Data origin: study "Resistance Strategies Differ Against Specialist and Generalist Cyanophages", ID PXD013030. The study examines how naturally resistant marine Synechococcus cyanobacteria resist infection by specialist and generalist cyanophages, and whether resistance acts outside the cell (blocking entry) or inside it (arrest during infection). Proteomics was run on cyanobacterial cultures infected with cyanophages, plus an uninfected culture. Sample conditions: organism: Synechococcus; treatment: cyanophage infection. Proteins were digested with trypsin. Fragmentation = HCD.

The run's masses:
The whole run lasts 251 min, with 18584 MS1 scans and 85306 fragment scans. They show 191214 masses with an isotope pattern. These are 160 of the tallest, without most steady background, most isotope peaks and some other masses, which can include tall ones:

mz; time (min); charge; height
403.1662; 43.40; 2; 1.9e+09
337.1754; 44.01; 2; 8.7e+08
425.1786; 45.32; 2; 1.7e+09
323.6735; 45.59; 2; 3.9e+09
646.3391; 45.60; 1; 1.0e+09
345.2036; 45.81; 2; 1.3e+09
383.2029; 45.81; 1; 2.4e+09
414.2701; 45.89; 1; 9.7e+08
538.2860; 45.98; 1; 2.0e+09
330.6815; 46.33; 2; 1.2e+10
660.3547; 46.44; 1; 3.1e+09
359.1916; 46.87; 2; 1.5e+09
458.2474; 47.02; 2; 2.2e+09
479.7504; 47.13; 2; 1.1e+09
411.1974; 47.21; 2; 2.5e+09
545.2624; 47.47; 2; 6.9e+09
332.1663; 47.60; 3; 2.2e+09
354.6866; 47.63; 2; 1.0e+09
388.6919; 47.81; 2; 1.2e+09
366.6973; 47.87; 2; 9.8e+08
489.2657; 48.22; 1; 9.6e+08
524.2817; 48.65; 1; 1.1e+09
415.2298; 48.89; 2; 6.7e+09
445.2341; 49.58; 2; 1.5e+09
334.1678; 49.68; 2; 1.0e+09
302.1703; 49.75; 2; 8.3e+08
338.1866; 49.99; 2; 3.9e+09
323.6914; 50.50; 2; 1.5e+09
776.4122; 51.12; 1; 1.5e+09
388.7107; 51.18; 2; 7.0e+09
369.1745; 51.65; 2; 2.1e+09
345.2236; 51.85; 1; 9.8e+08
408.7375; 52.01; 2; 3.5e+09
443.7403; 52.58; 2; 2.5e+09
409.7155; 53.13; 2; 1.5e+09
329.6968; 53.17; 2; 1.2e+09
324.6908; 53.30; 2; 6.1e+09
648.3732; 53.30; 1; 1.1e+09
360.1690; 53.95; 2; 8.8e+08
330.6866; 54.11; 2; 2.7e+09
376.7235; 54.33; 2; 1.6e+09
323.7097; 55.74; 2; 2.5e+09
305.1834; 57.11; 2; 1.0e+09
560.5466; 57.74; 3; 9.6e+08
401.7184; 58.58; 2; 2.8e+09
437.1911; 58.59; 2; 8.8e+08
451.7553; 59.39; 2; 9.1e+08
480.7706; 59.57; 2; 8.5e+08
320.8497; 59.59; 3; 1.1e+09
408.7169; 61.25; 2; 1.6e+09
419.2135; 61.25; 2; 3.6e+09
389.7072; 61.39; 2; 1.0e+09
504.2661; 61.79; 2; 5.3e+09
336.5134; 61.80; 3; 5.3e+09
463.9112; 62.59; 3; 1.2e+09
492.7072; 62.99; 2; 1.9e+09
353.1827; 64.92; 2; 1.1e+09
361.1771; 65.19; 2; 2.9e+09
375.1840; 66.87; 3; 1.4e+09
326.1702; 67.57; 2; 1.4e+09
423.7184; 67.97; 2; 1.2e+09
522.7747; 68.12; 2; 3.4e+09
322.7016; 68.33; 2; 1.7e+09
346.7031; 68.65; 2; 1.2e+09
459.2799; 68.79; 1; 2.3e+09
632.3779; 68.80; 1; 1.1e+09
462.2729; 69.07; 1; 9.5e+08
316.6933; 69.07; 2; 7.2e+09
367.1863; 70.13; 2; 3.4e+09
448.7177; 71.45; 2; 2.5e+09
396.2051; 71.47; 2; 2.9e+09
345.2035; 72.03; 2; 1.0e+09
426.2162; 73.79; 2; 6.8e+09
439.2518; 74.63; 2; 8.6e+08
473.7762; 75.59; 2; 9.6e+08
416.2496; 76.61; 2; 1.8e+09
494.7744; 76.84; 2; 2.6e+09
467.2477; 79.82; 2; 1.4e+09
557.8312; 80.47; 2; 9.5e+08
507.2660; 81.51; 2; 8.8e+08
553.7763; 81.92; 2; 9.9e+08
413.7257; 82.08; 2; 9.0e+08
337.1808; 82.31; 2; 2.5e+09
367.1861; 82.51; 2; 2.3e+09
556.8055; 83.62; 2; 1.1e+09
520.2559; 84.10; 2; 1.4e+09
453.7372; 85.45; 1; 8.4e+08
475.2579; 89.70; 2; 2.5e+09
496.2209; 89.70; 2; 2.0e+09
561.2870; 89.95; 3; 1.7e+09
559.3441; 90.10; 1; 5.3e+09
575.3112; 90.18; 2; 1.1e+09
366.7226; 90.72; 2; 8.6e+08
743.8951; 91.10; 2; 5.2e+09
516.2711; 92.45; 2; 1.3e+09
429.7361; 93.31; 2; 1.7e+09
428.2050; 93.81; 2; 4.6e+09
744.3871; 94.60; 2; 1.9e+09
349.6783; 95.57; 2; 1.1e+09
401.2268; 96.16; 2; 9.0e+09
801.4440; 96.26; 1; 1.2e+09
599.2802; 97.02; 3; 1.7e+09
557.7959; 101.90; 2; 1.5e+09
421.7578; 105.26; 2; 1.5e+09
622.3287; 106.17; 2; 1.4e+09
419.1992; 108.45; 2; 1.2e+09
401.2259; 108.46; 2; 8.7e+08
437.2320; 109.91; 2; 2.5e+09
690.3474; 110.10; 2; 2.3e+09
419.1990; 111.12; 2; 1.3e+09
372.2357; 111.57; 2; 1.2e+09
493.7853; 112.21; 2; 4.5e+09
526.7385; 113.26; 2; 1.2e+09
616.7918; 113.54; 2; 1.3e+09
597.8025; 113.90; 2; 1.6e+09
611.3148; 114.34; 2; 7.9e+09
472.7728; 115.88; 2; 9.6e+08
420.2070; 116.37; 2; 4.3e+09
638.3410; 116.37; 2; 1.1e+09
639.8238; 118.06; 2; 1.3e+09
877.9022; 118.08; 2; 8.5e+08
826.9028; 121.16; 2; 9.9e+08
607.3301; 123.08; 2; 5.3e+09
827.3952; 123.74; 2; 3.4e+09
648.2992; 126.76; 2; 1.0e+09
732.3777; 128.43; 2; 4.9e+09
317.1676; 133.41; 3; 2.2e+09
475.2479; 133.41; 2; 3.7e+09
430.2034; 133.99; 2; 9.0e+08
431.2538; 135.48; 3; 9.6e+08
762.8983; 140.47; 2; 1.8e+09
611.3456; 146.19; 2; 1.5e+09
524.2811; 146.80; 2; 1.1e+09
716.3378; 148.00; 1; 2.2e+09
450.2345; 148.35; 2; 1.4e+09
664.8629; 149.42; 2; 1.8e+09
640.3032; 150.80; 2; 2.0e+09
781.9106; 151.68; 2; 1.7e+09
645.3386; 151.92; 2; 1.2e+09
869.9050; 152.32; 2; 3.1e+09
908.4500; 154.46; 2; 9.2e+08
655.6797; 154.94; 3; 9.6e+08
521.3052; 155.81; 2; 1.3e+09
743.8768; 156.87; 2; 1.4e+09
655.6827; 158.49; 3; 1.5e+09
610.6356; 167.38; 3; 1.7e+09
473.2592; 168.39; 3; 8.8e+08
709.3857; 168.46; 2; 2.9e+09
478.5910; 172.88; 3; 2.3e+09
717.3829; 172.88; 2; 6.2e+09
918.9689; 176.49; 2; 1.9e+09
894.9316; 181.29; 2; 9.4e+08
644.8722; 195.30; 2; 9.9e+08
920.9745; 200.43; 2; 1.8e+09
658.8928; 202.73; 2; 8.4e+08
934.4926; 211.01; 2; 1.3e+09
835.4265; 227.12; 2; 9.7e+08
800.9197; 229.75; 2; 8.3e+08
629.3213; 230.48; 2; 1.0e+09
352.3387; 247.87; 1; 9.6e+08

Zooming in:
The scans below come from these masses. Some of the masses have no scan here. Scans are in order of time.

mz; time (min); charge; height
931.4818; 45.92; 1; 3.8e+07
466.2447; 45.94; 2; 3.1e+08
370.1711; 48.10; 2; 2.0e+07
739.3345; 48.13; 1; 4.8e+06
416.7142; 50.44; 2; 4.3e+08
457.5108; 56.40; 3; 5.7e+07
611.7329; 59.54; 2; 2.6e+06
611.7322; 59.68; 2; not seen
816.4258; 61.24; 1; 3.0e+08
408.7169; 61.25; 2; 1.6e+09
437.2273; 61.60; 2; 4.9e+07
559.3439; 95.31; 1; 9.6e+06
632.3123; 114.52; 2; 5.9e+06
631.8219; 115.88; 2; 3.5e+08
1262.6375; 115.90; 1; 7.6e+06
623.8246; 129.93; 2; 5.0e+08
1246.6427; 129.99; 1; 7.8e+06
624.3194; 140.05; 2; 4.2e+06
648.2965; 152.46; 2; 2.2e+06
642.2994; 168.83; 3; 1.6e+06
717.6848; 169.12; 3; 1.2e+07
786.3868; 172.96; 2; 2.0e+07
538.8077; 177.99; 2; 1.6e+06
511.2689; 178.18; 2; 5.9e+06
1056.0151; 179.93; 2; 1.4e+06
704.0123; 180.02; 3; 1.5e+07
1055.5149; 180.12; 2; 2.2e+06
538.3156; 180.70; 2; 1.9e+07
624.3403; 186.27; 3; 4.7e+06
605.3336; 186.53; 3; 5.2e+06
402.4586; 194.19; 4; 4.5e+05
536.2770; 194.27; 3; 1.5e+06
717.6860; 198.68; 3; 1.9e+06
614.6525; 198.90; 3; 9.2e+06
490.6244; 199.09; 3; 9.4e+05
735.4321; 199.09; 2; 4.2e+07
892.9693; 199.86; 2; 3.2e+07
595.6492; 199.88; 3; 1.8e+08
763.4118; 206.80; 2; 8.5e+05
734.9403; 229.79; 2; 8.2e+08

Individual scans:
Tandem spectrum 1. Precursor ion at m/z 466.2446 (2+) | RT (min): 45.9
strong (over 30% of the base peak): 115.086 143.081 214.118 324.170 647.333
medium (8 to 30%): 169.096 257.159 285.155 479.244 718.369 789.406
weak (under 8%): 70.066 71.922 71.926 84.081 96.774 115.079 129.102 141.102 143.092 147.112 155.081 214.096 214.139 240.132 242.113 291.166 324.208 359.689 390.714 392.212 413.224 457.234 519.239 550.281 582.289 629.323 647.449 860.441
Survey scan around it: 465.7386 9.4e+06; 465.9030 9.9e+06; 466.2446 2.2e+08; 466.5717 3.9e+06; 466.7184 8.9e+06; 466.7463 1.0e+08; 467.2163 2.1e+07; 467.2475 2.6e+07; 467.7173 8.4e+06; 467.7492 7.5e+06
Annotated peaks: {"147.11": "y1 +K", "291.17": "y3 +GS", "392.21": "y4 +T", "479.24": "y5 +S", "550.28": "y6 +A", "647.33": "y7 +P", "324.17": "y7²⁺", "718.37": "y8 +A", "359.69": "y8²⁺", "789.41": "y9 +A", "860.44": "y10 +A", "143.08": "b2 +AA", "214.12": "b3 +A", "285.16": "b4 +A", "129.10": "y1-H2O", "629.32": "y7-H2O", "115.09": "a2", "257.16": "a4", "457.23": "p-H2O²⁺", "141.10": "int. AP-CO", "169.10": "int. AP", "240.13": "int. AAP", "70.07": "immonium P", "84.08": "immonium K-NH3"}
Peptide call: AAAAPASTGSK, probability 0.99

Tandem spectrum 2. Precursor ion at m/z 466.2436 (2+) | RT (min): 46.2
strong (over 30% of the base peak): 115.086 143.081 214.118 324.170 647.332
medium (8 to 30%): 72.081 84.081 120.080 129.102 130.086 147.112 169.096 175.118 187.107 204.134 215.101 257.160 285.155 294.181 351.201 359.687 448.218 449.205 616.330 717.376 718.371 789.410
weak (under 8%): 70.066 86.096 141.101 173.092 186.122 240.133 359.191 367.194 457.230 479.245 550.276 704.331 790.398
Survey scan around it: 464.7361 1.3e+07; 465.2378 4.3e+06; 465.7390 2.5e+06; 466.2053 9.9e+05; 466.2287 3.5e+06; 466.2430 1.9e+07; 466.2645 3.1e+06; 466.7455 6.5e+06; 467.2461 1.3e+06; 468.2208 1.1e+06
Same precursor as scan 1 and at about the same time. The peaks in common include scan 1's y1, y5, y6, y7, y7²⁺, y8, y8²⁺ and y9.
Annotated peaks: {"147.11": "y1 +K", "479.25": "y5", "550.28": "y6 +A", "647.33": "y7 +P", "324.17": "y7²⁺", "718.37": "y8 +A", "359.69": "y8²⁺", "789.41": "y9 +A", "143.08": "b2 +AA", "214.12": "b3 +A", "285.16": "b4 +A", "129.10": "y1-H2O", "130.09": "y1-NH3", "115.09": "a2", "186.12": "a3", "257.16": "a4", "141.10": "int. AP-CO", "169.10": "int. AP", "240.13": "int. AAP", "70.07": "immonium P", "84.08": "immonium K-NH3"}
Peptide call: AAAAPASTGSK, probability 0.98

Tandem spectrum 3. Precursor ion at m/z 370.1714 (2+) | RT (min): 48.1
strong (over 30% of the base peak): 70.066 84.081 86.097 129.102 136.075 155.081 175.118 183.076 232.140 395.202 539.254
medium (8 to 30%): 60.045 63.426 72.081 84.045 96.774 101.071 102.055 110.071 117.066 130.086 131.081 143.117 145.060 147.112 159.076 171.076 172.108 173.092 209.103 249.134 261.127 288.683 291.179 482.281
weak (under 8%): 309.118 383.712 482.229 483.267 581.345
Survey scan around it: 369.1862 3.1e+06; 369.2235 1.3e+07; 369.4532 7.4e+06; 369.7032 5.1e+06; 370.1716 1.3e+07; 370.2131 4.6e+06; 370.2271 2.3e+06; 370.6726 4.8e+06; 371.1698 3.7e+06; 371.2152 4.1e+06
Annotated peaks: {"175.12": "y1 +R", "232.14": "y2 +G", "395.20": "y3 +Y", "482.23": "y4 +S", "539.25": "y5 +G", "261.13": "y5-H2O²⁺", "183.08": "b2-H2O", "102.06": "a1", "173.09": "a2", "60.05": "immonium S", "84.05": "immonium E-H2O", "136.08": "immonium Y"}
Peptide call: EAGSYGR, probability 0.99

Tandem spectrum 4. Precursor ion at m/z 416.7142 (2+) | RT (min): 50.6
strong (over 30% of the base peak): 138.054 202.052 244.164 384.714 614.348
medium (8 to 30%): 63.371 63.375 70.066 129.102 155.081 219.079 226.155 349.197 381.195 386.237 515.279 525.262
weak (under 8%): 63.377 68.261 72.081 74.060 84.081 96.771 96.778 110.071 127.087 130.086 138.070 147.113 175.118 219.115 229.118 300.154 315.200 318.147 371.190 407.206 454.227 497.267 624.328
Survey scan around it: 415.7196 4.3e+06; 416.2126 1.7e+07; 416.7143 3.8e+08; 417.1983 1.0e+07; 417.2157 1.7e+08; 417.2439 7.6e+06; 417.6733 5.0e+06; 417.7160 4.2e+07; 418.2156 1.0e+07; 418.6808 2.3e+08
Annotated peaks: {"147.11": "y1 +K", "244.16": "y2 +P", "315.20": "y3 +A", "386.24": "y4 +A", "515.28": "y5 +E", "614.35": "y6 +V", "381.20": "y7²⁺ +M(+15.99)", "219.08": "b2 +AM(+15.99)", "318.15": "b3 +V", "129.10": "y1-H2O", "130.09": "y1-NH3", "226.16": "y2-H2O", "497.27": "y5-H2O", "349.20": "y7-CH4SO²⁺", "155.08": "b2-CH4SO", "454.23": "b5-CH4SO", "525.26": "b6-CH4SO", "384.71": "p-CH4SO²⁺", "229.12": "int. VE", "300.15": "int. VEA", "371.19": "int. VEAA", "70.07": "immonium P", "72.08": "immonium V", "84.08": "immonium K-NH3"}
Peptide call: AM(+15.99)VEAAPK, probability 0.99

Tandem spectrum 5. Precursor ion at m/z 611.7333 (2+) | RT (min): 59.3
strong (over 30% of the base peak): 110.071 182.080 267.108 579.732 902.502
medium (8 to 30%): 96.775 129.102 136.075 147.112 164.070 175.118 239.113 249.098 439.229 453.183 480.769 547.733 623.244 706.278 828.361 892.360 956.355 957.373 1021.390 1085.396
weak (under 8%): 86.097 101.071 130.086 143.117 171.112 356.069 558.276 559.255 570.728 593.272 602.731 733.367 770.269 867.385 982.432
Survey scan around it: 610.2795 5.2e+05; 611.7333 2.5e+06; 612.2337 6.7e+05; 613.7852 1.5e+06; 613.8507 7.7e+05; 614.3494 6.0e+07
Annotated peaks: {"175.12": "y1 +R", "623.24": "y5", "770.27": "y6 +M(+15.99)", "956.36": "y7 +W", "1085.40": "y8 +E", "267.11": "b2 +HE", "453.18": "b3 +W", "706.28": "y6-CH4SO", "892.36": "y7-CH4SO", "249.10": "b2-H2O", "239.11": "a2", "579.73": "p-CH4SO²⁺", "602.73": "p-H2O²⁺", "110.07": "immonium H"}
Peptide call: HEWM(+15.99)GEM(+15.99)DR, probability 0.99

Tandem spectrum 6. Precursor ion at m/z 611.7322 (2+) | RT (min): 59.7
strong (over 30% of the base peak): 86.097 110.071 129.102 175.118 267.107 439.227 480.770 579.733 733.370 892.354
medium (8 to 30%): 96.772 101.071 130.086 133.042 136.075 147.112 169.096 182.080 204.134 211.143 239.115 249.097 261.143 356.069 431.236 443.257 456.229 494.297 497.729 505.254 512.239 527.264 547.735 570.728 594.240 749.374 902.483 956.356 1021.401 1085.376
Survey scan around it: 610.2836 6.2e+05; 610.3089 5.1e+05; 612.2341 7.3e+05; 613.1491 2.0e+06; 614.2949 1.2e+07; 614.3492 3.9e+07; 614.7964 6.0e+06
The same precursor as scan 5 and at about the same time. Recurring here: scan 5's b2, y1 and y7.
Annotated peaks: {"175.12": "y1 +R", "956.36": "y7", "267.11": "b2 +HE", "1021.40": "y8-CH4SO", "249.10": "b2-H2O", "239.12": "a2", "579.73": "p-CH4SO²⁺", "110.07": "immonium H"}
Peptide call: HEWM(+15.99)GEM(+15.99)DR, probability 0.90

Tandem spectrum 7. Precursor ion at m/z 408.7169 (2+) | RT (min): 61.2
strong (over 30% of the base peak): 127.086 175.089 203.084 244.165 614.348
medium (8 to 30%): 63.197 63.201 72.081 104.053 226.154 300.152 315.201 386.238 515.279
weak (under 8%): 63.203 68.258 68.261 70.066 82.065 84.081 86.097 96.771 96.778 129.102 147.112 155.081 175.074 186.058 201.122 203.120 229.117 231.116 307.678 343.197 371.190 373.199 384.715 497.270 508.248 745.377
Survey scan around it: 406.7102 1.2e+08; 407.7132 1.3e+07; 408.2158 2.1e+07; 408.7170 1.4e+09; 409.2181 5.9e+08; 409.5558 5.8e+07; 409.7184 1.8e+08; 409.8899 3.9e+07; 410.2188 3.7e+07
Against scan 4, this peptide measures about 15.99 Da lighter. Shared peaks include scan 4's y1, y2, y3, y4, y5 and y6. Shifted by that mass, divided by the ion's charge: scan 4's b2 to 203.08, y7²⁺ to 373.20.
Annotated peaks: {"147.11": "y1 +K", "244.17": "y2 +P", "315.20": "y3 +A", "386.24": "y4 +A", "515.28": "y5 +E", "614.35": "y6 +V", "307.68": "y6²⁺", "373.20": "y7²⁺ +M", "203.08": "b2 +AM", "129.10": "y1-H2O", "226.15": "y2-H2O", "497.27": "y5-H2O", "175.09": "a2", "201.12": "int. VE-CO", "203.12": "int. MV-CO", "229.12": "int. VE", "231.12": "int. MV", "300.15": "int. VEA", "371.19": "int. VEAA", "70.07": "immonium P", "72.08": "immonium V", "84.08": "immonium K-NH3", "104.05": "immonium M"}
Peptide call: AMVEAAPK, probability 0.99

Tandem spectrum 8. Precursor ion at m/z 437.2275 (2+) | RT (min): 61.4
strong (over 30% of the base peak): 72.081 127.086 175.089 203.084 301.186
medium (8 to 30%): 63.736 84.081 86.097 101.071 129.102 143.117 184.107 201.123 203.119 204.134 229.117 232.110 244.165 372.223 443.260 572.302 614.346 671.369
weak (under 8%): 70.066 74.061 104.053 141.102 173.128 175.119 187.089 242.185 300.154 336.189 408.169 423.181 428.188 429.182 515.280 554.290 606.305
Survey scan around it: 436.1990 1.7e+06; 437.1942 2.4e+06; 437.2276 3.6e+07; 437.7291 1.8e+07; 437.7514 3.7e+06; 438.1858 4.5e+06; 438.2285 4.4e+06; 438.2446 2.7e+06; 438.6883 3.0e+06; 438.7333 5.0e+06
Annotated peaks: nothing assigned
Peptide call: no peptide assigned

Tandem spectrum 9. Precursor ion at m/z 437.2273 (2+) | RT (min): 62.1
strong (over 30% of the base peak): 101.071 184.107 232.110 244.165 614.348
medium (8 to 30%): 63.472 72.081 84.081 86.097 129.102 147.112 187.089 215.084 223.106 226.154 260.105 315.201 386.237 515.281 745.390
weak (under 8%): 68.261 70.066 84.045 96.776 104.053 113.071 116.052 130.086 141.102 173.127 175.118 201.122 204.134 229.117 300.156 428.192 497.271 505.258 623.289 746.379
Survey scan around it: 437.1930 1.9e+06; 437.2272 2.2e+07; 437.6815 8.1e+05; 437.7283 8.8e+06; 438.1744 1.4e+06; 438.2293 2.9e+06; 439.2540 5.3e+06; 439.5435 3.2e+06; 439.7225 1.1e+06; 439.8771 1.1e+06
Compared with scan 7, the neutral mass is about 57.02 Da heavier. Shared peaks include that scan's y1, y2, y3, y4, y5 and y6. Shifted by that mass: that scan's b2 to 260.11.
Annotated peaks: {"147.11": "y1 +K", "244.17": "y2 +P", "315.20": "y3 +A", "386.24": "y4 +A", "515.28": "y5 +E", "614.35": "y6 +V", "745.39": "y7 +M", "260.11": "b2 +(+57.02)-AM", "129.10": "y1-H2O", "130.09": "y1-NH3", "226.15": "y2-H2O", "497.27": "y5-H2O", "101.07": "a1", "232.11": "a2", "201.12": "int. VE-CO", "229.12": "int. VE", "300.16": "int. VEA", "70.07": "immonium P", "72.08": "immonium V", "84.05": "immonium E-H2O", "84.08": "immonium K-NH3", "104.05": "immonium M"}
Peptide call: (+57.02)-AMVEAAPK, probability 0.80; or other, probability 0.20

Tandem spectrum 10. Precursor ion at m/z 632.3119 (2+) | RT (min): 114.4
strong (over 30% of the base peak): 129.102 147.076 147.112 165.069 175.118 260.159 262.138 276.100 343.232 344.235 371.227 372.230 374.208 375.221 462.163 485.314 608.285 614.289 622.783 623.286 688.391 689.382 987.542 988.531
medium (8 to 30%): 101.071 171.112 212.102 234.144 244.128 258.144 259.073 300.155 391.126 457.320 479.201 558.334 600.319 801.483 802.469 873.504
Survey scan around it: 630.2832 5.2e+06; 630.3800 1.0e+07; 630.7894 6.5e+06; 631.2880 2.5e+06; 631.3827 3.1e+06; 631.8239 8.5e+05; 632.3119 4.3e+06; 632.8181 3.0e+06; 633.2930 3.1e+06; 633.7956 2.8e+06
Annotated peaks: {"147.11": "y1 +K", "262.14": "y2 +N(+0.98)", "375.22": "y3 +I", "689.38": "y6 +TNV", "802.47": "y7 +I", "873.50": "y8 +A", "988.53": "y9 +D", "276.10": "b2 +M(+15.99)Q", "391.13": "b3 +D", "462.16": "b4 +A", "129.10": "y1-H2O", "244.13": "y2-H2O", "212.10": "b2-CH4SO", "259.07": "b2-NH3", "600.32": "p-CH4SO²⁺", "300.16": "int. DAI", "101.07": "immonium Q"}
Peptide call: M(+15.99)QDAITNVIN(+0.98)K, probability 0.99

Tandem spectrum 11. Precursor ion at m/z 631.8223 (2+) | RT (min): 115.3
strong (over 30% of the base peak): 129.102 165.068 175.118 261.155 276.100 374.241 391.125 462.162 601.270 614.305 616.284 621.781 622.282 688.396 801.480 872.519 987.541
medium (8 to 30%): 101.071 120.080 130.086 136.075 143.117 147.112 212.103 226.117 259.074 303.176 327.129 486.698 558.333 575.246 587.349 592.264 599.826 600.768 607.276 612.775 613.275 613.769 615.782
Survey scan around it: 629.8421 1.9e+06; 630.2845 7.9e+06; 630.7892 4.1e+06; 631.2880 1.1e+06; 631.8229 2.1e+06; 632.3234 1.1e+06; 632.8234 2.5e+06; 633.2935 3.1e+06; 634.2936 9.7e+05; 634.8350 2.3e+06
Compared with scan 10, the neutral mass is about 0.98 Da lighter. Recurring here: scan 10's b2, b3, b4 and y1. Moved by the same mass: scan 10's y2 to 261.16, y3 to 374.24, y6 to 688.40, y7 to 801.48, y8 to 872.52.
Annotated peaks: {"147.11": "y1 +K", "261.16": "y2 +N", "374.24": "y3 +I", "587.35": "y5 +NV", "688.40": "y6 +T", "801.48": "y7 +I", "872.52": "y8 +A", "987.54": "y9 +D", "276.10": "b2 +M(+15.99)Q", "391.13": "b3 +D", "462.16": "b4 +A", "575.25": "b5 +I", "129.10": "y1-H2O", "130.09": "y1-NH3", "212.10": "b2-CH4SO", "259.07": "b2-NH3", "327.13": "b3-CH4SO", "599.83": "p-CH4SO²⁺", "101.07": "immonium Q"}
Peptide call: M(+15.99)QDAITNVINK, probability 0.99

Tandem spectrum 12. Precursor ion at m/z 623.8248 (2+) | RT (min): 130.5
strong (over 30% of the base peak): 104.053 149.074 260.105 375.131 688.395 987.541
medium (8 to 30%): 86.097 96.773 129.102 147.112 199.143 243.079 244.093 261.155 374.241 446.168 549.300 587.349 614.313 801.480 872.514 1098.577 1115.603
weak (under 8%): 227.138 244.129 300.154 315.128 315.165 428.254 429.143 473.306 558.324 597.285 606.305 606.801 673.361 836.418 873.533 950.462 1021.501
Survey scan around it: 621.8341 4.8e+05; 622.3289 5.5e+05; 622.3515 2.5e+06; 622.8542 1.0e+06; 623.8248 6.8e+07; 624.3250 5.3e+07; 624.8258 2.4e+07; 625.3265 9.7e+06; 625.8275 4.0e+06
Relative to scan 11, the neutral mass is about 16.00 Da lighter. The peaks in common include scan 11's y1, y2, y3, y5, y6, y7, y8 and y9. Shifted by that mass: scan 11's b2 to 260.11, b3 to 375.13, b4 to 446.17.
Annotated peaks: {"147.11": "y1 +K", "261.16": "y2 +N", "374.24": "y3 +I", "473.31": "y4 +V", "587.35": "y5 +N", "688.40": "y6 +T", "801.48": "y7 +I", "872.51": "y8 +A", "987.54": "y9 +D", "1115.60": "y10 +Q", "260.11": "b2 +MQ", "375.13": "b3 +D", "446.17": "b4 +A", "129.10": "y1-H2O", "244.13": "y2-NH3", "1098.58": "y10-NH3", "549.30": "y10-H2O²⁺", "243.08": "b2-NH3", "429.14": "b4-NH3", "244.09": "int. QD", "300.15": "int. DAI", "315.13": "int. QDA", "315.17": "int. TNV", "86.10": "immonium L/I", "104.05": "immonium M"}
Peptide call: MQDAITNVINK, probability 0.99

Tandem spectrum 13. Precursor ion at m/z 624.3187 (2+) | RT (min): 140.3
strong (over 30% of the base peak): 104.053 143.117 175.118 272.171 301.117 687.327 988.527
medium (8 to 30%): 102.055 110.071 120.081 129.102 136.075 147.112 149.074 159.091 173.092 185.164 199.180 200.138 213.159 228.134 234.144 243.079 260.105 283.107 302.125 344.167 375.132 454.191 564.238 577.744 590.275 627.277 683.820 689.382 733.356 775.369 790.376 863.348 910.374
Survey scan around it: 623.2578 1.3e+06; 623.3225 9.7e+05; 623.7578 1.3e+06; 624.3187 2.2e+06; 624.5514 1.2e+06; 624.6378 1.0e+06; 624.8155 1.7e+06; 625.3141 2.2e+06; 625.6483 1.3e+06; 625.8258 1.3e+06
Annotated peaks: {"147.11": "y1 +K", "689.38": "y6", "988.53": "y9 +DAI", "260.11": "b2 +MQ", "375.13": "b3 +D", "129.10": "y1-H2O", "243.08": "b2-NH3", "104.05": "immonium M"}
Peptide call: MQDAITNVIN(+0.98)K, probability 0.40; or MQDAITN(+0.98)VINK, probability 0.30; or other, probability 0.30
The site of the modification is ambiguous.

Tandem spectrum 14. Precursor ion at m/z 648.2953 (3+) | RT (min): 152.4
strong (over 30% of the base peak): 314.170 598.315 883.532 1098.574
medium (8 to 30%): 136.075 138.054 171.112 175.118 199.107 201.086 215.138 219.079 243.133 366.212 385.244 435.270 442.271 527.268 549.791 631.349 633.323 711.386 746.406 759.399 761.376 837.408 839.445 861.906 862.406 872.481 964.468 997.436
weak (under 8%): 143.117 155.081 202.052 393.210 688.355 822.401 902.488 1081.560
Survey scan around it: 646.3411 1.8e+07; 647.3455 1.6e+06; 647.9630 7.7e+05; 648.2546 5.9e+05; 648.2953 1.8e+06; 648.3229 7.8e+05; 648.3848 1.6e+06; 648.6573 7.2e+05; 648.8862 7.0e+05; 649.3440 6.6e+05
Annotated peaks: {"175.12": "y1 +R", "527.27": "y4 +HTN", "711.39": "y6 +IA", "839.45": "y7 +Q", "1081.56": "y9 +EL", "861.91": "y14²⁺", "219.08": "b2 +AM(+15.99)", "155.08": "b2-CH4SO", "136.08": "immonium Y", "862.41": "y14²⁺ 13C"}
Peptide call: AM(+15.99)SDFEYELQIAHTNR via the M+2 peak, probability 0.90

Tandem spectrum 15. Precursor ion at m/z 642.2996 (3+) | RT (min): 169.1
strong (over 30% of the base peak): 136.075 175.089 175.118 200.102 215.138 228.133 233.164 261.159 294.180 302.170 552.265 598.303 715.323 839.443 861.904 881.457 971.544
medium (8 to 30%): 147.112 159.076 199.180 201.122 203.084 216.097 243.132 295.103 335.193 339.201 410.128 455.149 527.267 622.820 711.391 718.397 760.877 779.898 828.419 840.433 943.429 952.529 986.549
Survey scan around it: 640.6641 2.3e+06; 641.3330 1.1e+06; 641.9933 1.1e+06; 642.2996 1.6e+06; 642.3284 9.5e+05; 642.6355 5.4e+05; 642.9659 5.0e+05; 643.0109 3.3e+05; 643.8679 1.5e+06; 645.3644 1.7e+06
Annotated peaks: {"175.12": "y1 +R", "527.27": "y4 +HTN", "598.30": "y5 +A", "711.39": "y6 +I", "839.44": "y7 +Q", "952.53": "y8 +L", "622.82": "y10²⁺ +YE", "760.88": "y12²⁺ +FE", "861.90": "y14²⁺ +SD", "203.08": "b2 +AM", "175.09": "a2", "136.08": "immonium Y"}
Peptide call: AMSDFEYELQIAHTNR, probability 0.99

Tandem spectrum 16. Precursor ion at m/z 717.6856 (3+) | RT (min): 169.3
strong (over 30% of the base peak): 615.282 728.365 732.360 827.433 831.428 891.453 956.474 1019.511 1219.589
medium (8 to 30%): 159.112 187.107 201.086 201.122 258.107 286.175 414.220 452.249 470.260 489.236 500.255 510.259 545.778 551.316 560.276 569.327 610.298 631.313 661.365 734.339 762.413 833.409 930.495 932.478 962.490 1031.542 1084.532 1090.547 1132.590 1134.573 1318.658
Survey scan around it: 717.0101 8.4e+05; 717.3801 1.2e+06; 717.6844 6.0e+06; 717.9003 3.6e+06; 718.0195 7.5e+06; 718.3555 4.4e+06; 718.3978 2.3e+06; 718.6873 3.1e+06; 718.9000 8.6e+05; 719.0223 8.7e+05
Annotated peaks: {"661.37": "b5", "762.41": "b6 +T", "891.45": "b7 +E", "962.49": "b8 +A", "1019.51": "b9 +G", "510.26": "b9²⁺", "1090.55": "b10 +A", "545.78": "b10²⁺", "1219.59": "b11 +E", "610.30": "b11²⁺", "1318.66": "b12 +V", "258.11": "int. EAG"}
Peptide call: YRDILTEAGAEVLDNQM(+57.02)R, probability 0.25; or YRDILTEAGAEVLD(+57.02)NQMR, probability 0.15; or other, probability 0.60
The site of the modification is ambiguous.

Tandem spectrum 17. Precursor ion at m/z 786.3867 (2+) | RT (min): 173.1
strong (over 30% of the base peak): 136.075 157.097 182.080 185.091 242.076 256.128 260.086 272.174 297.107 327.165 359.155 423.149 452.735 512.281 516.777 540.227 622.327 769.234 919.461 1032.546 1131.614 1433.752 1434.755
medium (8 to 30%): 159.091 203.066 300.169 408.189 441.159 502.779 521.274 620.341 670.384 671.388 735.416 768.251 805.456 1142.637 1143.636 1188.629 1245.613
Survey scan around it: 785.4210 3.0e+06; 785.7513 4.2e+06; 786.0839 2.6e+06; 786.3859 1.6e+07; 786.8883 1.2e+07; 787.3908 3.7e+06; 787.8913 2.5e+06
Annotated peaks: {"182.08": "y1 +Y", "297.11": "y2 +D", "441.16": "y4 +GS", "540.23": "y5 +V", "1245.61": "y11", "185.09": "b2 +SP", "256.13": "b3 +A", "327.17": "b4 +A", "512.28": "b6 +GK", "919.46": "b9 +PFY", "1032.55": "b10 +L", "516.78": "b10²⁺", "1131.61": "b11 +V", "1188.63": "b12 +G", "423.15": "y4-H2O", "157.10": "a2", "203.07": "int. SD", "242.08": "int. GSD-H2O", "260.09": "int. GSD", "359.16": "int. VGSD", "408.19": "int. PFY", "521.27": "int. PFYL", "620.34": "int. PFYLV", "136.08": "immonium Y"}
Peptide call: SPAAGKPFYLVGSDY, probability 0.99

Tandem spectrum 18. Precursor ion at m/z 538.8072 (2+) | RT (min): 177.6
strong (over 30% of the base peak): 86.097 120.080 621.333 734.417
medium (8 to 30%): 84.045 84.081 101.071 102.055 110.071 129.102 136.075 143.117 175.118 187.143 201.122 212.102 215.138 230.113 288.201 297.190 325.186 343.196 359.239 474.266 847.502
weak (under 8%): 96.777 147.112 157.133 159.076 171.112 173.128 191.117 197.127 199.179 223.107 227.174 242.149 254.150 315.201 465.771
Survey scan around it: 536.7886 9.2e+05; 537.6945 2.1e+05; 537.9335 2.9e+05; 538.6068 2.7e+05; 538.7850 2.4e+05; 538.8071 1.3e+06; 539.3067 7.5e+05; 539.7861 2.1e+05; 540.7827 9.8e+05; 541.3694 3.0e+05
Annotated peaks: {"175.12": "y1 +R", "288.20": "y2 +L", "359.24": "y3 +A", "474.27": "y4 +N(+0.98)", "621.33": "y5 +F", "734.42": "y6 +L", "847.50": "y7 +L", "230.11": "b3 +AGT", "343.20": "b4 +L", "465.77": "y8-H2O²⁺", "212.10": "b3-H2O", "325.19": "b4-H2O", "101.07": "a2", "315.20": "a4", "159.08": "int. GT", "187.14": "int. TL-CO", "197.13": "int. TL-H2O", "199.18": "int. LL-CO", "215.14": "int. TL", "227.17": "int. LL", "86.10": "immonium L/I", "120.08": "immonium F"}
Peptide call: AGTLLFN(+0.98)ALR, probability 0.99

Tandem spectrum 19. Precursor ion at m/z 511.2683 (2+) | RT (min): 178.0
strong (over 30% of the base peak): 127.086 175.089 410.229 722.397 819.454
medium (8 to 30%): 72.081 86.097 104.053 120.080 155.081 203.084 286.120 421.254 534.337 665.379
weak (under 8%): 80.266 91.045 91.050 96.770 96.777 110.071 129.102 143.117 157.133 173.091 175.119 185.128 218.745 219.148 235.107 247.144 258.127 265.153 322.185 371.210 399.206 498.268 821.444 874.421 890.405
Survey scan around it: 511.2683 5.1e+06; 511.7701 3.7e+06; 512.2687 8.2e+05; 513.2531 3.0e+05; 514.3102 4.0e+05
Annotated peaks: {"175.12": "y1 +R", "322.19": "y2 +F", "421.25": "y3 +V", "534.34": "y4 +L", "665.38": "y5 +M", "722.40": "y6 +G", "819.45": "y7 +P", "410.23": "y7²⁺", "203.08": "b2 +AM", "175.09": "a2", "127.09": "int. PG-CO", "155.08": "int. PG", "219.15": "int. VF-CO", "247.14": "int. VF", "286.12": "int. MPG", "399.21": "int. PGML", "72.08": "immonium V", "86.10": "immonium L/I", "104.05": "immonium M", "120.08": "immonium F"}
Peptide call: AMPGMLVFR, probability 0.99

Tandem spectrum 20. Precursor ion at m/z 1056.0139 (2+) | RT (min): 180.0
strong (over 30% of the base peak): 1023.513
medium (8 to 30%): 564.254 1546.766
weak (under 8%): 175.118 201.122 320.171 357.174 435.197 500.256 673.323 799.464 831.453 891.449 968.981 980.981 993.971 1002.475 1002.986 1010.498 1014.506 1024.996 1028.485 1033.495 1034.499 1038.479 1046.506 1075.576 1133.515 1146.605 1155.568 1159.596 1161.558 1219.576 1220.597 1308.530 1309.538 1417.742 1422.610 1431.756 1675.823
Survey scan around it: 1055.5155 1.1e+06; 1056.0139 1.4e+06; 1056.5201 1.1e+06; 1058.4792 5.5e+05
Annotated peaks: {"175.12": "y1 +R", "564.25": "y4 +NQM(+15.99)", "1675.82": "y15", "320.17": "b2 +YR", "435.20": "b3 +D", "891.45": "b7", "1546.77": "b14", "500.26": "y4-CH4SO", "1155.57": "y11-CH4SO", "1023.51": "p-CH4SO²⁺", "1046.51": "p-H2O²⁺", "357.17": "int. GAEV"}
Peptide call: YRDILTEAGAEVLDNQM(+15.99)R via the M+1 peak, probability 0.90

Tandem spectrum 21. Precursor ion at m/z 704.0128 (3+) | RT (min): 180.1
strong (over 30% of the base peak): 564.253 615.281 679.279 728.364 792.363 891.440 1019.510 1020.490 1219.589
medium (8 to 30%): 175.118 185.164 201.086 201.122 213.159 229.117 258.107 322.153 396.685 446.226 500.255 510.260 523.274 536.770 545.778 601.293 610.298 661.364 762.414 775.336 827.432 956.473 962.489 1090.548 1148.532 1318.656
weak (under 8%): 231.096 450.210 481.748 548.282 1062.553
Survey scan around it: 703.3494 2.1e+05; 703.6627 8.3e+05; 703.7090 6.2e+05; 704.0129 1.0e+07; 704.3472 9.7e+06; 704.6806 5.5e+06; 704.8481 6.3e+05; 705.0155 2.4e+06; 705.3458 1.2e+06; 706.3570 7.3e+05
Annotated peaks: {"175.12": "y1 +R", "322.15": "y2 +M(+15.99)", "450.21": "y3 +Q", "564.25": "y4 +N", "679.28": "y5 +D", "792.36": "y6 +L", "396.69": "y6²⁺", "1148.53": "y10", "548.28": "b4", "661.36": "b5 +L", "762.41": "b6 +T", "446.23": "b7²⁺ +E", "962.49": "b8 +A", "481.75": "b8²⁺", "1019.51": "b9 +G", "510.26": "b9²⁺", "1090.55": "b10 +A", "545.78": "b10²⁺", "1219.59": "b11 +E", "610.30": "b11²⁺", "1318.66": "b12 +V", "500.26": "y4-CH4SO", "615.28": "y5-CH4SO", "728.36": "y6-CH4SO", "775.34": "y6-NH3", "827.43": "y7-CH4SO", "956.47": "y8-CH4SO", "536.77": "b10-H2O²⁺", "601.29": "b11-H2O²⁺", "1062.55": "a10", "185.16": "int. VL-CO", "201.09": "int. EA", "201.12": "int. DI-CO", "213.16": "int. VL", "229.12": "int. DI", "231.10": "int. TE", "258.11": "int. EAG"}
Peptide call: YRDILTEAGAEVLDNQM(+15.99)R, probability 0.99

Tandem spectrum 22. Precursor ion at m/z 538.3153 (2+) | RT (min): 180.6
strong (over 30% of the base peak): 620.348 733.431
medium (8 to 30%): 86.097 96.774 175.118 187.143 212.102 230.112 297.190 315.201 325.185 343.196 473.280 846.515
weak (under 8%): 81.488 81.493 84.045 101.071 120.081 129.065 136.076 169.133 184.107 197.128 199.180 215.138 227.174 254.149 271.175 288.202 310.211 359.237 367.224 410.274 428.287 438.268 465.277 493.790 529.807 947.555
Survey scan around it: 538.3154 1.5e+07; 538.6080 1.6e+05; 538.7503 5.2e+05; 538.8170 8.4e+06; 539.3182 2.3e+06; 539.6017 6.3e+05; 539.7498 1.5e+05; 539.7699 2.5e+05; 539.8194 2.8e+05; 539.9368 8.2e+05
Relative to scan 18, the neutral mass is about 0.98 Da lighter. Recurring here: that scan's b3, b4, y1, y2 and y3. Shifted by that mass: that scan's y4 to 473.28, y5 to 620.35, y6 to 733.43, y7 to 846.52.
Annotated peaks: {"175.12": "y1 +R", "288.20": "y2 +L", "359.24": "y3 +A", "473.28": "y4 +N", "620.35": "y5 +F", "733.43": "y6 +L", "367.22": "y6²⁺", "846.52": "y7 +L", "947.56": "y8 +T", "129.07": "b2 +AG", "230.11": "b3 +T", "343.20": "b4 +L", "271.18": "y2-NH3", "465.28": "y8-H2O²⁺", "493.79": "y9-H2O²⁺", "212.10": "b3-H2O", "325.19": "b4-H2O", "438.27": "b5-H2O", "101.07": "a2", "315.20": "a4", "187.14": "int. TL-CO", "197.13": "int. TL-H2O", "199.18": "int. LL-CO", "215.14": "int. TL", "227.17": "int. LL", "86.10": "immonium L/I", "120.08": "immonium F"}
Peptide call: AGTLLFNALR, probability 0.99

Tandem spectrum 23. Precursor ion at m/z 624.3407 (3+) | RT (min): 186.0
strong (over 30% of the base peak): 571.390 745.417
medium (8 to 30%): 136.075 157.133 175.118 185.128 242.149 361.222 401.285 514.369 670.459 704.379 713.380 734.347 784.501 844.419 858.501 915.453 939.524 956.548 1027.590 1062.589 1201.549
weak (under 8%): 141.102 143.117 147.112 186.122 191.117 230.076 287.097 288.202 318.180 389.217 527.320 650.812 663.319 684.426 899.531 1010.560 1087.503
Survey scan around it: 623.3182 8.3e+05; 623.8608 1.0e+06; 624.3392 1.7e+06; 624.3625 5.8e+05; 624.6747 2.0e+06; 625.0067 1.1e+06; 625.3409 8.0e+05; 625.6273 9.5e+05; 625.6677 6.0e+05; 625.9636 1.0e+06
Annotated peaks: {"175.12": "y1 +R", "288.20": "y2 +L", "401.29": "y3 +L", "514.37": "y4 +L", "571.39": "y5 +G", "670.46": "y6 +V", "784.50": "y7 +N", "899.53": "y8 +D", "956.55": "y9 +G", "1027.59": "y10 +A", "186.12": "b1 +(+57.02)-K", "527.32": "b4 +LLD", "713.38": "b6 +EG", "844.42": "b7 +M", "915.45": "b8 +A", "1087.50": "b10 +GD", "1201.55": "b11 +N", "650.81": "b12²⁺ +V", "939.52": "y9-NH3", "1010.56": "y10-NH3", "141.10": "b2-H2O²⁺", "230.08": "int. DN", "287.10": "int. GDN"}
Peptide call: (+57.02)-KLLDEGMAGDNVGLLLR, probability 0.50; or K(+57.02)LLDEGMAGDNVGLLLR, probability 0.40
The site of the modification is ambiguous.

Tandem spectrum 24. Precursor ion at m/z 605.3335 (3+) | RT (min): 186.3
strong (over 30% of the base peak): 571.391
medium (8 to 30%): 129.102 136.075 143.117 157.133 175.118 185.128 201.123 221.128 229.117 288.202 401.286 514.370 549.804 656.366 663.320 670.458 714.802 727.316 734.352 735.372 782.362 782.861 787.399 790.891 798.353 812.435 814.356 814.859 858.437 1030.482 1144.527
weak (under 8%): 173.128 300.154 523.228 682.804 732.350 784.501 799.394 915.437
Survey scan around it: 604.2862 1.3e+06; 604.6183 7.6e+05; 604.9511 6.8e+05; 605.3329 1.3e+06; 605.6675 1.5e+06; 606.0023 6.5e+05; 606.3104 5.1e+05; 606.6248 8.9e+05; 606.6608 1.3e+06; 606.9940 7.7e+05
Annotated peaks: {"175.12": "y1 +R", "288.20": "y2 +L", "401.29": "y3 +L", "514.37": "y4 +L", "571.39": "y5 +G", "670.46": "y6 +V", "784.50": "y7 +N", "787.40": "b7", "858.44": "b8 +A", "1030.48": "b10 +GD", "1144.53": "b11 +N"}
Peptide call: KLLDEGMAGDNVGLLLR, probability 0.99

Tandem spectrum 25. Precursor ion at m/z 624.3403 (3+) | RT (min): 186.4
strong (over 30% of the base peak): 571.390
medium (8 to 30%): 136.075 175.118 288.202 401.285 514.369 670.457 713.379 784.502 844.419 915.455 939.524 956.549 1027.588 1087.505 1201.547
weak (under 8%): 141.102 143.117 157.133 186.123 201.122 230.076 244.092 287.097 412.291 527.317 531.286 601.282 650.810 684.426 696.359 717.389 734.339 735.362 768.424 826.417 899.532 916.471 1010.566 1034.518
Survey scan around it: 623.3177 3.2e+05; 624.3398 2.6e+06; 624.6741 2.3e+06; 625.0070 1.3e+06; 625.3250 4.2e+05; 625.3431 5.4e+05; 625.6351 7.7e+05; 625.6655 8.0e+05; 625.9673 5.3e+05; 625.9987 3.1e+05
Against scan 24, this peptide measures about 57.02 Da heavier. The peaks in common include that scan's y1, y2, y3, y4, y5, y6 and y7. Shifted by that mass: that scan's b7 to 844.42, b8 to 915.46, b10 to 1087.51, b11 to 1201.55.
Annotated peaks: {"175.12": "y1 +R", "288.20": "y2 +L", "401.29": "y3 +L", "514.37": "y4 +L", "571.39": "y5 +G", "670.46": "y6 +V", "784.50": "y7 +N", "899.53": "y8 +D", "956.55": "y9 +G", "1027.59": "y10 +A", "186.12": "b1 +(+57.02)-K", "412.29": "b3 +LL", "527.32": "b4 +D", "713.38": "b6 +EG", "844.42": "b7 +M", "915.46": "b8 +A", "1087.51": "b10 +GD", "1201.55": "b11 +N", "601.28": "b11²⁺", "650.81": "b12²⁺ +V", "939.52": "y9-NH3", "1010.57": "y10-NH3", "141.10": "b2-H2O²⁺", "696.36": "b6-NH3", "826.42": "b7-H2O", "230.08": "int. DN", "244.09": "int. AGD", "287.10": "int. GDN"}
Peptide call: (+57.02)-KLLDEGMAGDNVGLLLR, probability 0.70; or K(+57.02)LLDEGMAGDNVGLLLR, probability 0.20
The site of the modification is ambiguous.

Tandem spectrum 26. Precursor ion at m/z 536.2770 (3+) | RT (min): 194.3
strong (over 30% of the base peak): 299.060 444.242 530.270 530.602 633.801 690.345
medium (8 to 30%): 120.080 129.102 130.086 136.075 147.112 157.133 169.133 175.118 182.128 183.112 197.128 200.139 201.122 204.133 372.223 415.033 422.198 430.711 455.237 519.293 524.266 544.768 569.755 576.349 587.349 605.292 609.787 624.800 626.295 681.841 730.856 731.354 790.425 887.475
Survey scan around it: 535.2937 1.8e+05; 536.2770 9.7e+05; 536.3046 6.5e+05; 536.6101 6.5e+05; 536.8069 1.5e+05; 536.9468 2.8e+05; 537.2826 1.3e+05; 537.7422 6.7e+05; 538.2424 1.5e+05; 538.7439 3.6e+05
Annotated peaks: {"147.11": "y1 +K", "204.13": "y2 +G", "372.22": "y4 +PA", "519.29": "y5 +F", "605.29": "y11²⁺", "633.80": "y12²⁺ +G", "690.35": "y13²⁺ +I", "129.10": "y1-H2O", "130.09": "y1-NH3", "624.80": "y12-H2O²⁺", "576.35": "b6-H2O", "200.14": "a2", "530.27": "p-H2O³⁺", "530.60": "p-NH3³⁺", "169.13": "int. PV-CO", "197.13": "int. PV", "120.08": "immonium F"}
Peptide call: QVIGPVLDVEFPAGK + a calcium ion in place of two protons (+37.947 Da) (site open), probability 0.90

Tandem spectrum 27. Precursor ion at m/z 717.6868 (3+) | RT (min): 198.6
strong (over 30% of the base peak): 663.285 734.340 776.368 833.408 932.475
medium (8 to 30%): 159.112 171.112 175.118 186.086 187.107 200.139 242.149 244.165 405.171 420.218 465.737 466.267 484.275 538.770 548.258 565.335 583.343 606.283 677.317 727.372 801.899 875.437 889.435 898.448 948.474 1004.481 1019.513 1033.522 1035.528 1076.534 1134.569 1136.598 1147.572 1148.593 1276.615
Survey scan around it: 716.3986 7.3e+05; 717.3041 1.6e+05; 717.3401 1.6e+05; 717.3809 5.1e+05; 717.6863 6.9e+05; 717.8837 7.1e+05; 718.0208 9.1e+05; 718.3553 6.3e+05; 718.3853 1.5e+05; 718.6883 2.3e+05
Annotated peaks: {"175.12": "y1 +R", "548.26": "y4 +NQM", "663.29": "y5 +D", "776.37": "y6 +L", "875.44": "y7 +V", "1004.48": "y8 +E", "948.47": "b7", "1019.51": "b8 +A", "1076.53": "b9 +G", "538.77": "b9²⁺", "1147.57": "b10 +A", "1276.62": "b11 +E", "465.74": "b7-H2O²⁺"}
Peptide call: YRDILTE(+57.02)AGAEVLDNQMR, probability 0.30; or YRD(+57.02)ILTEAGAEVLDNQMR, probability 0.20; or (+57.02)-YRDILTEAGAEVLDNQMR, probability 0.10; or other, probability 0.40
The site of the modification is ambiguous.

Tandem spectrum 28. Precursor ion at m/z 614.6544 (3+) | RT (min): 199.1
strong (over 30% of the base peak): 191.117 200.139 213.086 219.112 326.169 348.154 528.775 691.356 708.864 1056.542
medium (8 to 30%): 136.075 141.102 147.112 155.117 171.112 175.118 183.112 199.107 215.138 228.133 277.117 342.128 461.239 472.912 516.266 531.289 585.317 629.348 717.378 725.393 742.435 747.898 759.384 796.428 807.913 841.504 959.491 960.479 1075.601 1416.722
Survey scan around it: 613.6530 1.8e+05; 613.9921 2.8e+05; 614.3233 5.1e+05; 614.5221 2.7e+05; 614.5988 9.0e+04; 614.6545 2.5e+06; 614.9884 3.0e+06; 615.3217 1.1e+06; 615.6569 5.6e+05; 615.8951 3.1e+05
Annotated peaks: {"175.12": "y1 +R", "516.27": "y3 +H(+57.02)F", "629.35": "y4 +I", "742.44": "y5 +I", "841.50": "y6 +V", "1075.60": "y8 +SF", "1416.72": "y11 +PDE", "708.86": "y11²⁺", "759.38": "y12²⁺ +T", "807.91": "y13²⁺ +P", "228.13": "b2 +NI", "200.14": "a2", "342.13": "int. PDE"}
Peptide call: NIPTPDESFVIIH(+57.02)FR, probability 0.75; or other, probability 0.25

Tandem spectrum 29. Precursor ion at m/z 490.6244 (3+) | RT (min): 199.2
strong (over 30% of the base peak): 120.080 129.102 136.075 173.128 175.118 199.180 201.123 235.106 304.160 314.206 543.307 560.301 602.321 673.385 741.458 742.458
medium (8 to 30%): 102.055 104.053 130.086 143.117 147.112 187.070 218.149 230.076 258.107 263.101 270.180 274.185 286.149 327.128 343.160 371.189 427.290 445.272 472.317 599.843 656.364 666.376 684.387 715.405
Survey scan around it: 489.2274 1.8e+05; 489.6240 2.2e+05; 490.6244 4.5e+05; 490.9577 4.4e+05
Annotated peaks: {"147.11": "y1 +K", "218.15": "y2 +A", "445.27": "y4 +NI", "560.30": "y5 +N(+0.98)", "673.39": "y6 +I", "201.12": "b2 +TV", "314.21": "b3 +L", "427.29": "b4 +I", "684.39": "b6 +QE", "129.10": "y1-H2O", "130.09": "y1-NH3", "656.36": "y6-NH3", "666.38": "b6-H2O", "173.13": "a2", "230.08": "int. N(+0.98)N", "258.11": "int. QE", "343.16": "int. IN(+0.98)N", "371.19": "int. IQE", "102.06": "immonium E"}
Peptide call: TVLIQELIN(+0.98)NIAK, probability 0.85; or TVLIQELINN(+0.98)IAK, probability 0.10
The site of the modification is ambiguous.

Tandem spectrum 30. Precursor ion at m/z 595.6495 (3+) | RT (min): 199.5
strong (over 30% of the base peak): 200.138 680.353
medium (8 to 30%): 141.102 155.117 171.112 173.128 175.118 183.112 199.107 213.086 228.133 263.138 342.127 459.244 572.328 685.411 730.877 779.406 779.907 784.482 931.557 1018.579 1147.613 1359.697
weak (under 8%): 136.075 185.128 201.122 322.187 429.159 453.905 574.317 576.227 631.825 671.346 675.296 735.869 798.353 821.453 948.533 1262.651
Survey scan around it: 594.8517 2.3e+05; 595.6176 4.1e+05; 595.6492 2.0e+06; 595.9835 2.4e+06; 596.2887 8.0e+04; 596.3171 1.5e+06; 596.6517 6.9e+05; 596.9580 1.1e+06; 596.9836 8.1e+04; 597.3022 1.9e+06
Annotated peaks: {"175.12": "y1 +R", "322.19": "y2 +F", "459.24": "y3 +H", "572.33": "y4 +I", "685.41": "y5 +I", "784.48": "y6 +V", "931.56": "y7 +F", "1018.58": "y8 +S", "1147.61": "y9 +E", "574.32": "y9²⁺", "1262.65": "y10 +D", "631.83": "y10²⁺", "1359.70": "y11 +P", "680.35": "y11²⁺", "730.88": "y12²⁺ +T", "779.41": "y13²⁺ +P", "228.13": "b2 +NI", "671.35": "y11-H2O²⁺", "200.14": "a2", "171.11": "int. PT-CO", "199.11": "int. PT", "213.09": "int. PD", "342.13": "int. PDE", "429.16": "int. PDES", "576.23": "int. PDESF", "675.30": "int. PDESFV", "779.91": "y13²⁺ 13C"}
Peptide call: NIPTPDESFVIIHFR, probability 0.99

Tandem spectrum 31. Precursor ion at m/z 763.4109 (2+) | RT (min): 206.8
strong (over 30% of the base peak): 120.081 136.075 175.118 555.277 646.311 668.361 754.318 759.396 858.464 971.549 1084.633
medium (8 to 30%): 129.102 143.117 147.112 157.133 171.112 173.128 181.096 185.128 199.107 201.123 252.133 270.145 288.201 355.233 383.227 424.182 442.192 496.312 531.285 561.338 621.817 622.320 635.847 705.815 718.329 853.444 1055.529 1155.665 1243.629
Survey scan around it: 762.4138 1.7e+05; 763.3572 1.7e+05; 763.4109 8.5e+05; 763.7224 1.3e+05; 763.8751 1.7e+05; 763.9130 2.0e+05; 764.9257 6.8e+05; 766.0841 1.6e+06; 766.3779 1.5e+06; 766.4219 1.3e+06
Annotated peaks: {"175.12": "y1 +R", "288.20": "y2 +L", "531.29": "y4 +NE", "646.31": "y5 +D", "759.40": "y6 +I", "858.46": "y7 +V", "971.55": "y8 +L", "1084.63": "y9 +L", "1155.67": "y10 +A", "442.19": "b5", "555.28": "b6 +L", "668.36": "b7 +L", "424.18": "b5-H2O", "157.13": "int. AL-CO", "171.11": "int. PT-CO", "181.10": "int. PT-H2O", "185.13": "int. AL", "199.11": "int. PT", "252.13": "int. PTA-H2O", "270.15": "int. PTA", "383.23": "int. PTAL", "496.31": "int. PTALL"}
Peptide call: GDPTALLVIDNELR, probability 0.99

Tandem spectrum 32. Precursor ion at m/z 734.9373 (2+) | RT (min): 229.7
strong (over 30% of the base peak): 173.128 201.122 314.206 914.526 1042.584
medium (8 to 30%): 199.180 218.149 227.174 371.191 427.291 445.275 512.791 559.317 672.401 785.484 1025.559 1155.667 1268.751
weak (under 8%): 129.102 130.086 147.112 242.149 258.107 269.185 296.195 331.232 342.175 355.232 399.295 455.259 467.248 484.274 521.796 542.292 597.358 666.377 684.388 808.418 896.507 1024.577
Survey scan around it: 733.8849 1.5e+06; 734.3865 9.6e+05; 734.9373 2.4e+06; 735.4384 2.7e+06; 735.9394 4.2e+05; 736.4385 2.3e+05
Compared with scan 29, this peptide measures about 0.99 Da lighter. Recurring here: scan 29's b2, b3, b4, b6, y1, y2 and y4. Moved by the same mass: scan 29's y5 to 559.32, y6 to 672.40.
Annotated peaks: {"147.11": "y1 +K", "218.15": "y2 +A", "331.23": "y3 +I", "445.28": "y4 +N", "559.32": "y5 +N", "672.40": "y6 +I", "785.48": "y7 +L", "914.53": "y8 +E", "1042.58": "y9 +Q", "521.80": "y9²⁺", "1155.67": "y10 +I", "1268.75": "y11 +L", "201.12": "b2 +TV", "314.21": "b3 +L", "427.29": "b4 +I", "684.39": "b6 +QE", "129.10": "y1-H2O", "130.09": "y1-NH3", "542.29": "y5-NH3", "896.51": "y8-H2O", "1024.58": "y9-H2O", "1025.56": "y9-NH3", "512.79": "y9-H2O²⁺", "296.20": "b3-H2O", "666.38": "b6-H2O", "173.13": "a2", "399.30": "a4", "199.18": "int. LI-CO", "227.17": "int. LI", "242.15": "int. IQ", "258.11": "int. QE", "342.18": "int. INN", "355.23": "int. LIQ", "371.19": "int. IQE", "455.26": "int. LINN", "484.27": "int. LIQE"}
Peptide call: TVLIQELINNIAK, probability 0.99

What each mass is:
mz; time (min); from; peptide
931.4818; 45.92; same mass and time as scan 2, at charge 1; AAAAPASTGSK
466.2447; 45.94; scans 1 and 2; AAAAPASTGSK
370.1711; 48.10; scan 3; EAGSYGR
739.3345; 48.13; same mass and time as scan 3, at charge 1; EAGSYGR
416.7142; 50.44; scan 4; AM(+15.99)VEAAPK
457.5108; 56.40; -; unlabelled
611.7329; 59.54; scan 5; HEWM(+15.99)GEM(+15.99)DR
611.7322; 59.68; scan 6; HEWM(+15.99)GEM(+15.99)DR
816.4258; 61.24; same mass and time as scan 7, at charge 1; AMVEAAPK
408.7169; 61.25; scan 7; AMVEAAPK
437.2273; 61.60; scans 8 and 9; (+57.02)-AMVEAAPK (uncertain)
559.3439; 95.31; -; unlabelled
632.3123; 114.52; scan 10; M(+15.99)QDAITNVIN(+0.98)K
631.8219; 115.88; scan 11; M(+15.99)QDAITNVINK
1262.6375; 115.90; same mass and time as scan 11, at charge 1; M(+15.99)QDAITNVINK
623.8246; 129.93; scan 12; MQDAITNVINK
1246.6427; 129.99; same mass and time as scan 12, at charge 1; MQDAITNVINK
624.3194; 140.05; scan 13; MQDAITNVIN(+0.98)K (only a guess)
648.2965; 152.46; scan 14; AM(+15.99)SDFEYELQIAHTNR via the M+2 peak
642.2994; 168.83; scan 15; AMSDFEYELQIAHTNR
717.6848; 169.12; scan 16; YRDILTEAGAEVLDNQM(+57.02)R (only a guess)
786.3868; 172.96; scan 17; SPAAGKPFYLVGSDY
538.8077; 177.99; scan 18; AGTLLFN(+0.98)ALR
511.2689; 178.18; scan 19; AMPGMLVFR
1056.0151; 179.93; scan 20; YRDILTEAGAEVLDNQM(+15.99)R via the M+1 peak
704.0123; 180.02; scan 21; YRDILTEAGAEVLDNQM(+15.99)R
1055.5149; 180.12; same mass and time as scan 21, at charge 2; YRDILTEAGAEVLDNQM(+15.99)R
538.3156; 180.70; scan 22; AGTLLFNALR
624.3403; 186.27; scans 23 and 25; (+57.02)-KLLDEGMAGDNVGLLLR (site uncertain)
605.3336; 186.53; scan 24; KLLDEGMAGDNVGLLLR
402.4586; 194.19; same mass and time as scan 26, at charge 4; QVIGPVLDVEFPAGK and a calcium ion in place of two protons (+37.947 Da), position not fixed by the fragments
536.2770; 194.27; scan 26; QVIGPVLDVEFPAGK with a calcium ion in place of two protons (+37.947 Da); the site is not settled
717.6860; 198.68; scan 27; YRDILTE(+57.02)AGAEVLDNQMR (only a guess)
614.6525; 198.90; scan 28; NIPTPDESFVIIH(+57.02)FR (uncertain)
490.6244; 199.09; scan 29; TVLIQELIN(+0.98)NIAK (site uncertain)
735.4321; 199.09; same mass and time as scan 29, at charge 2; TVLIQELIN(+0.98)NIAK (site uncertain)
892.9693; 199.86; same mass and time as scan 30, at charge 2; NIPTPDESFVIIHFR
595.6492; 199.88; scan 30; NIPTPDESFVIIHFR
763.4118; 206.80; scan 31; GDPTALLVIDNELR
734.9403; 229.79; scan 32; TVLIQELINNIAK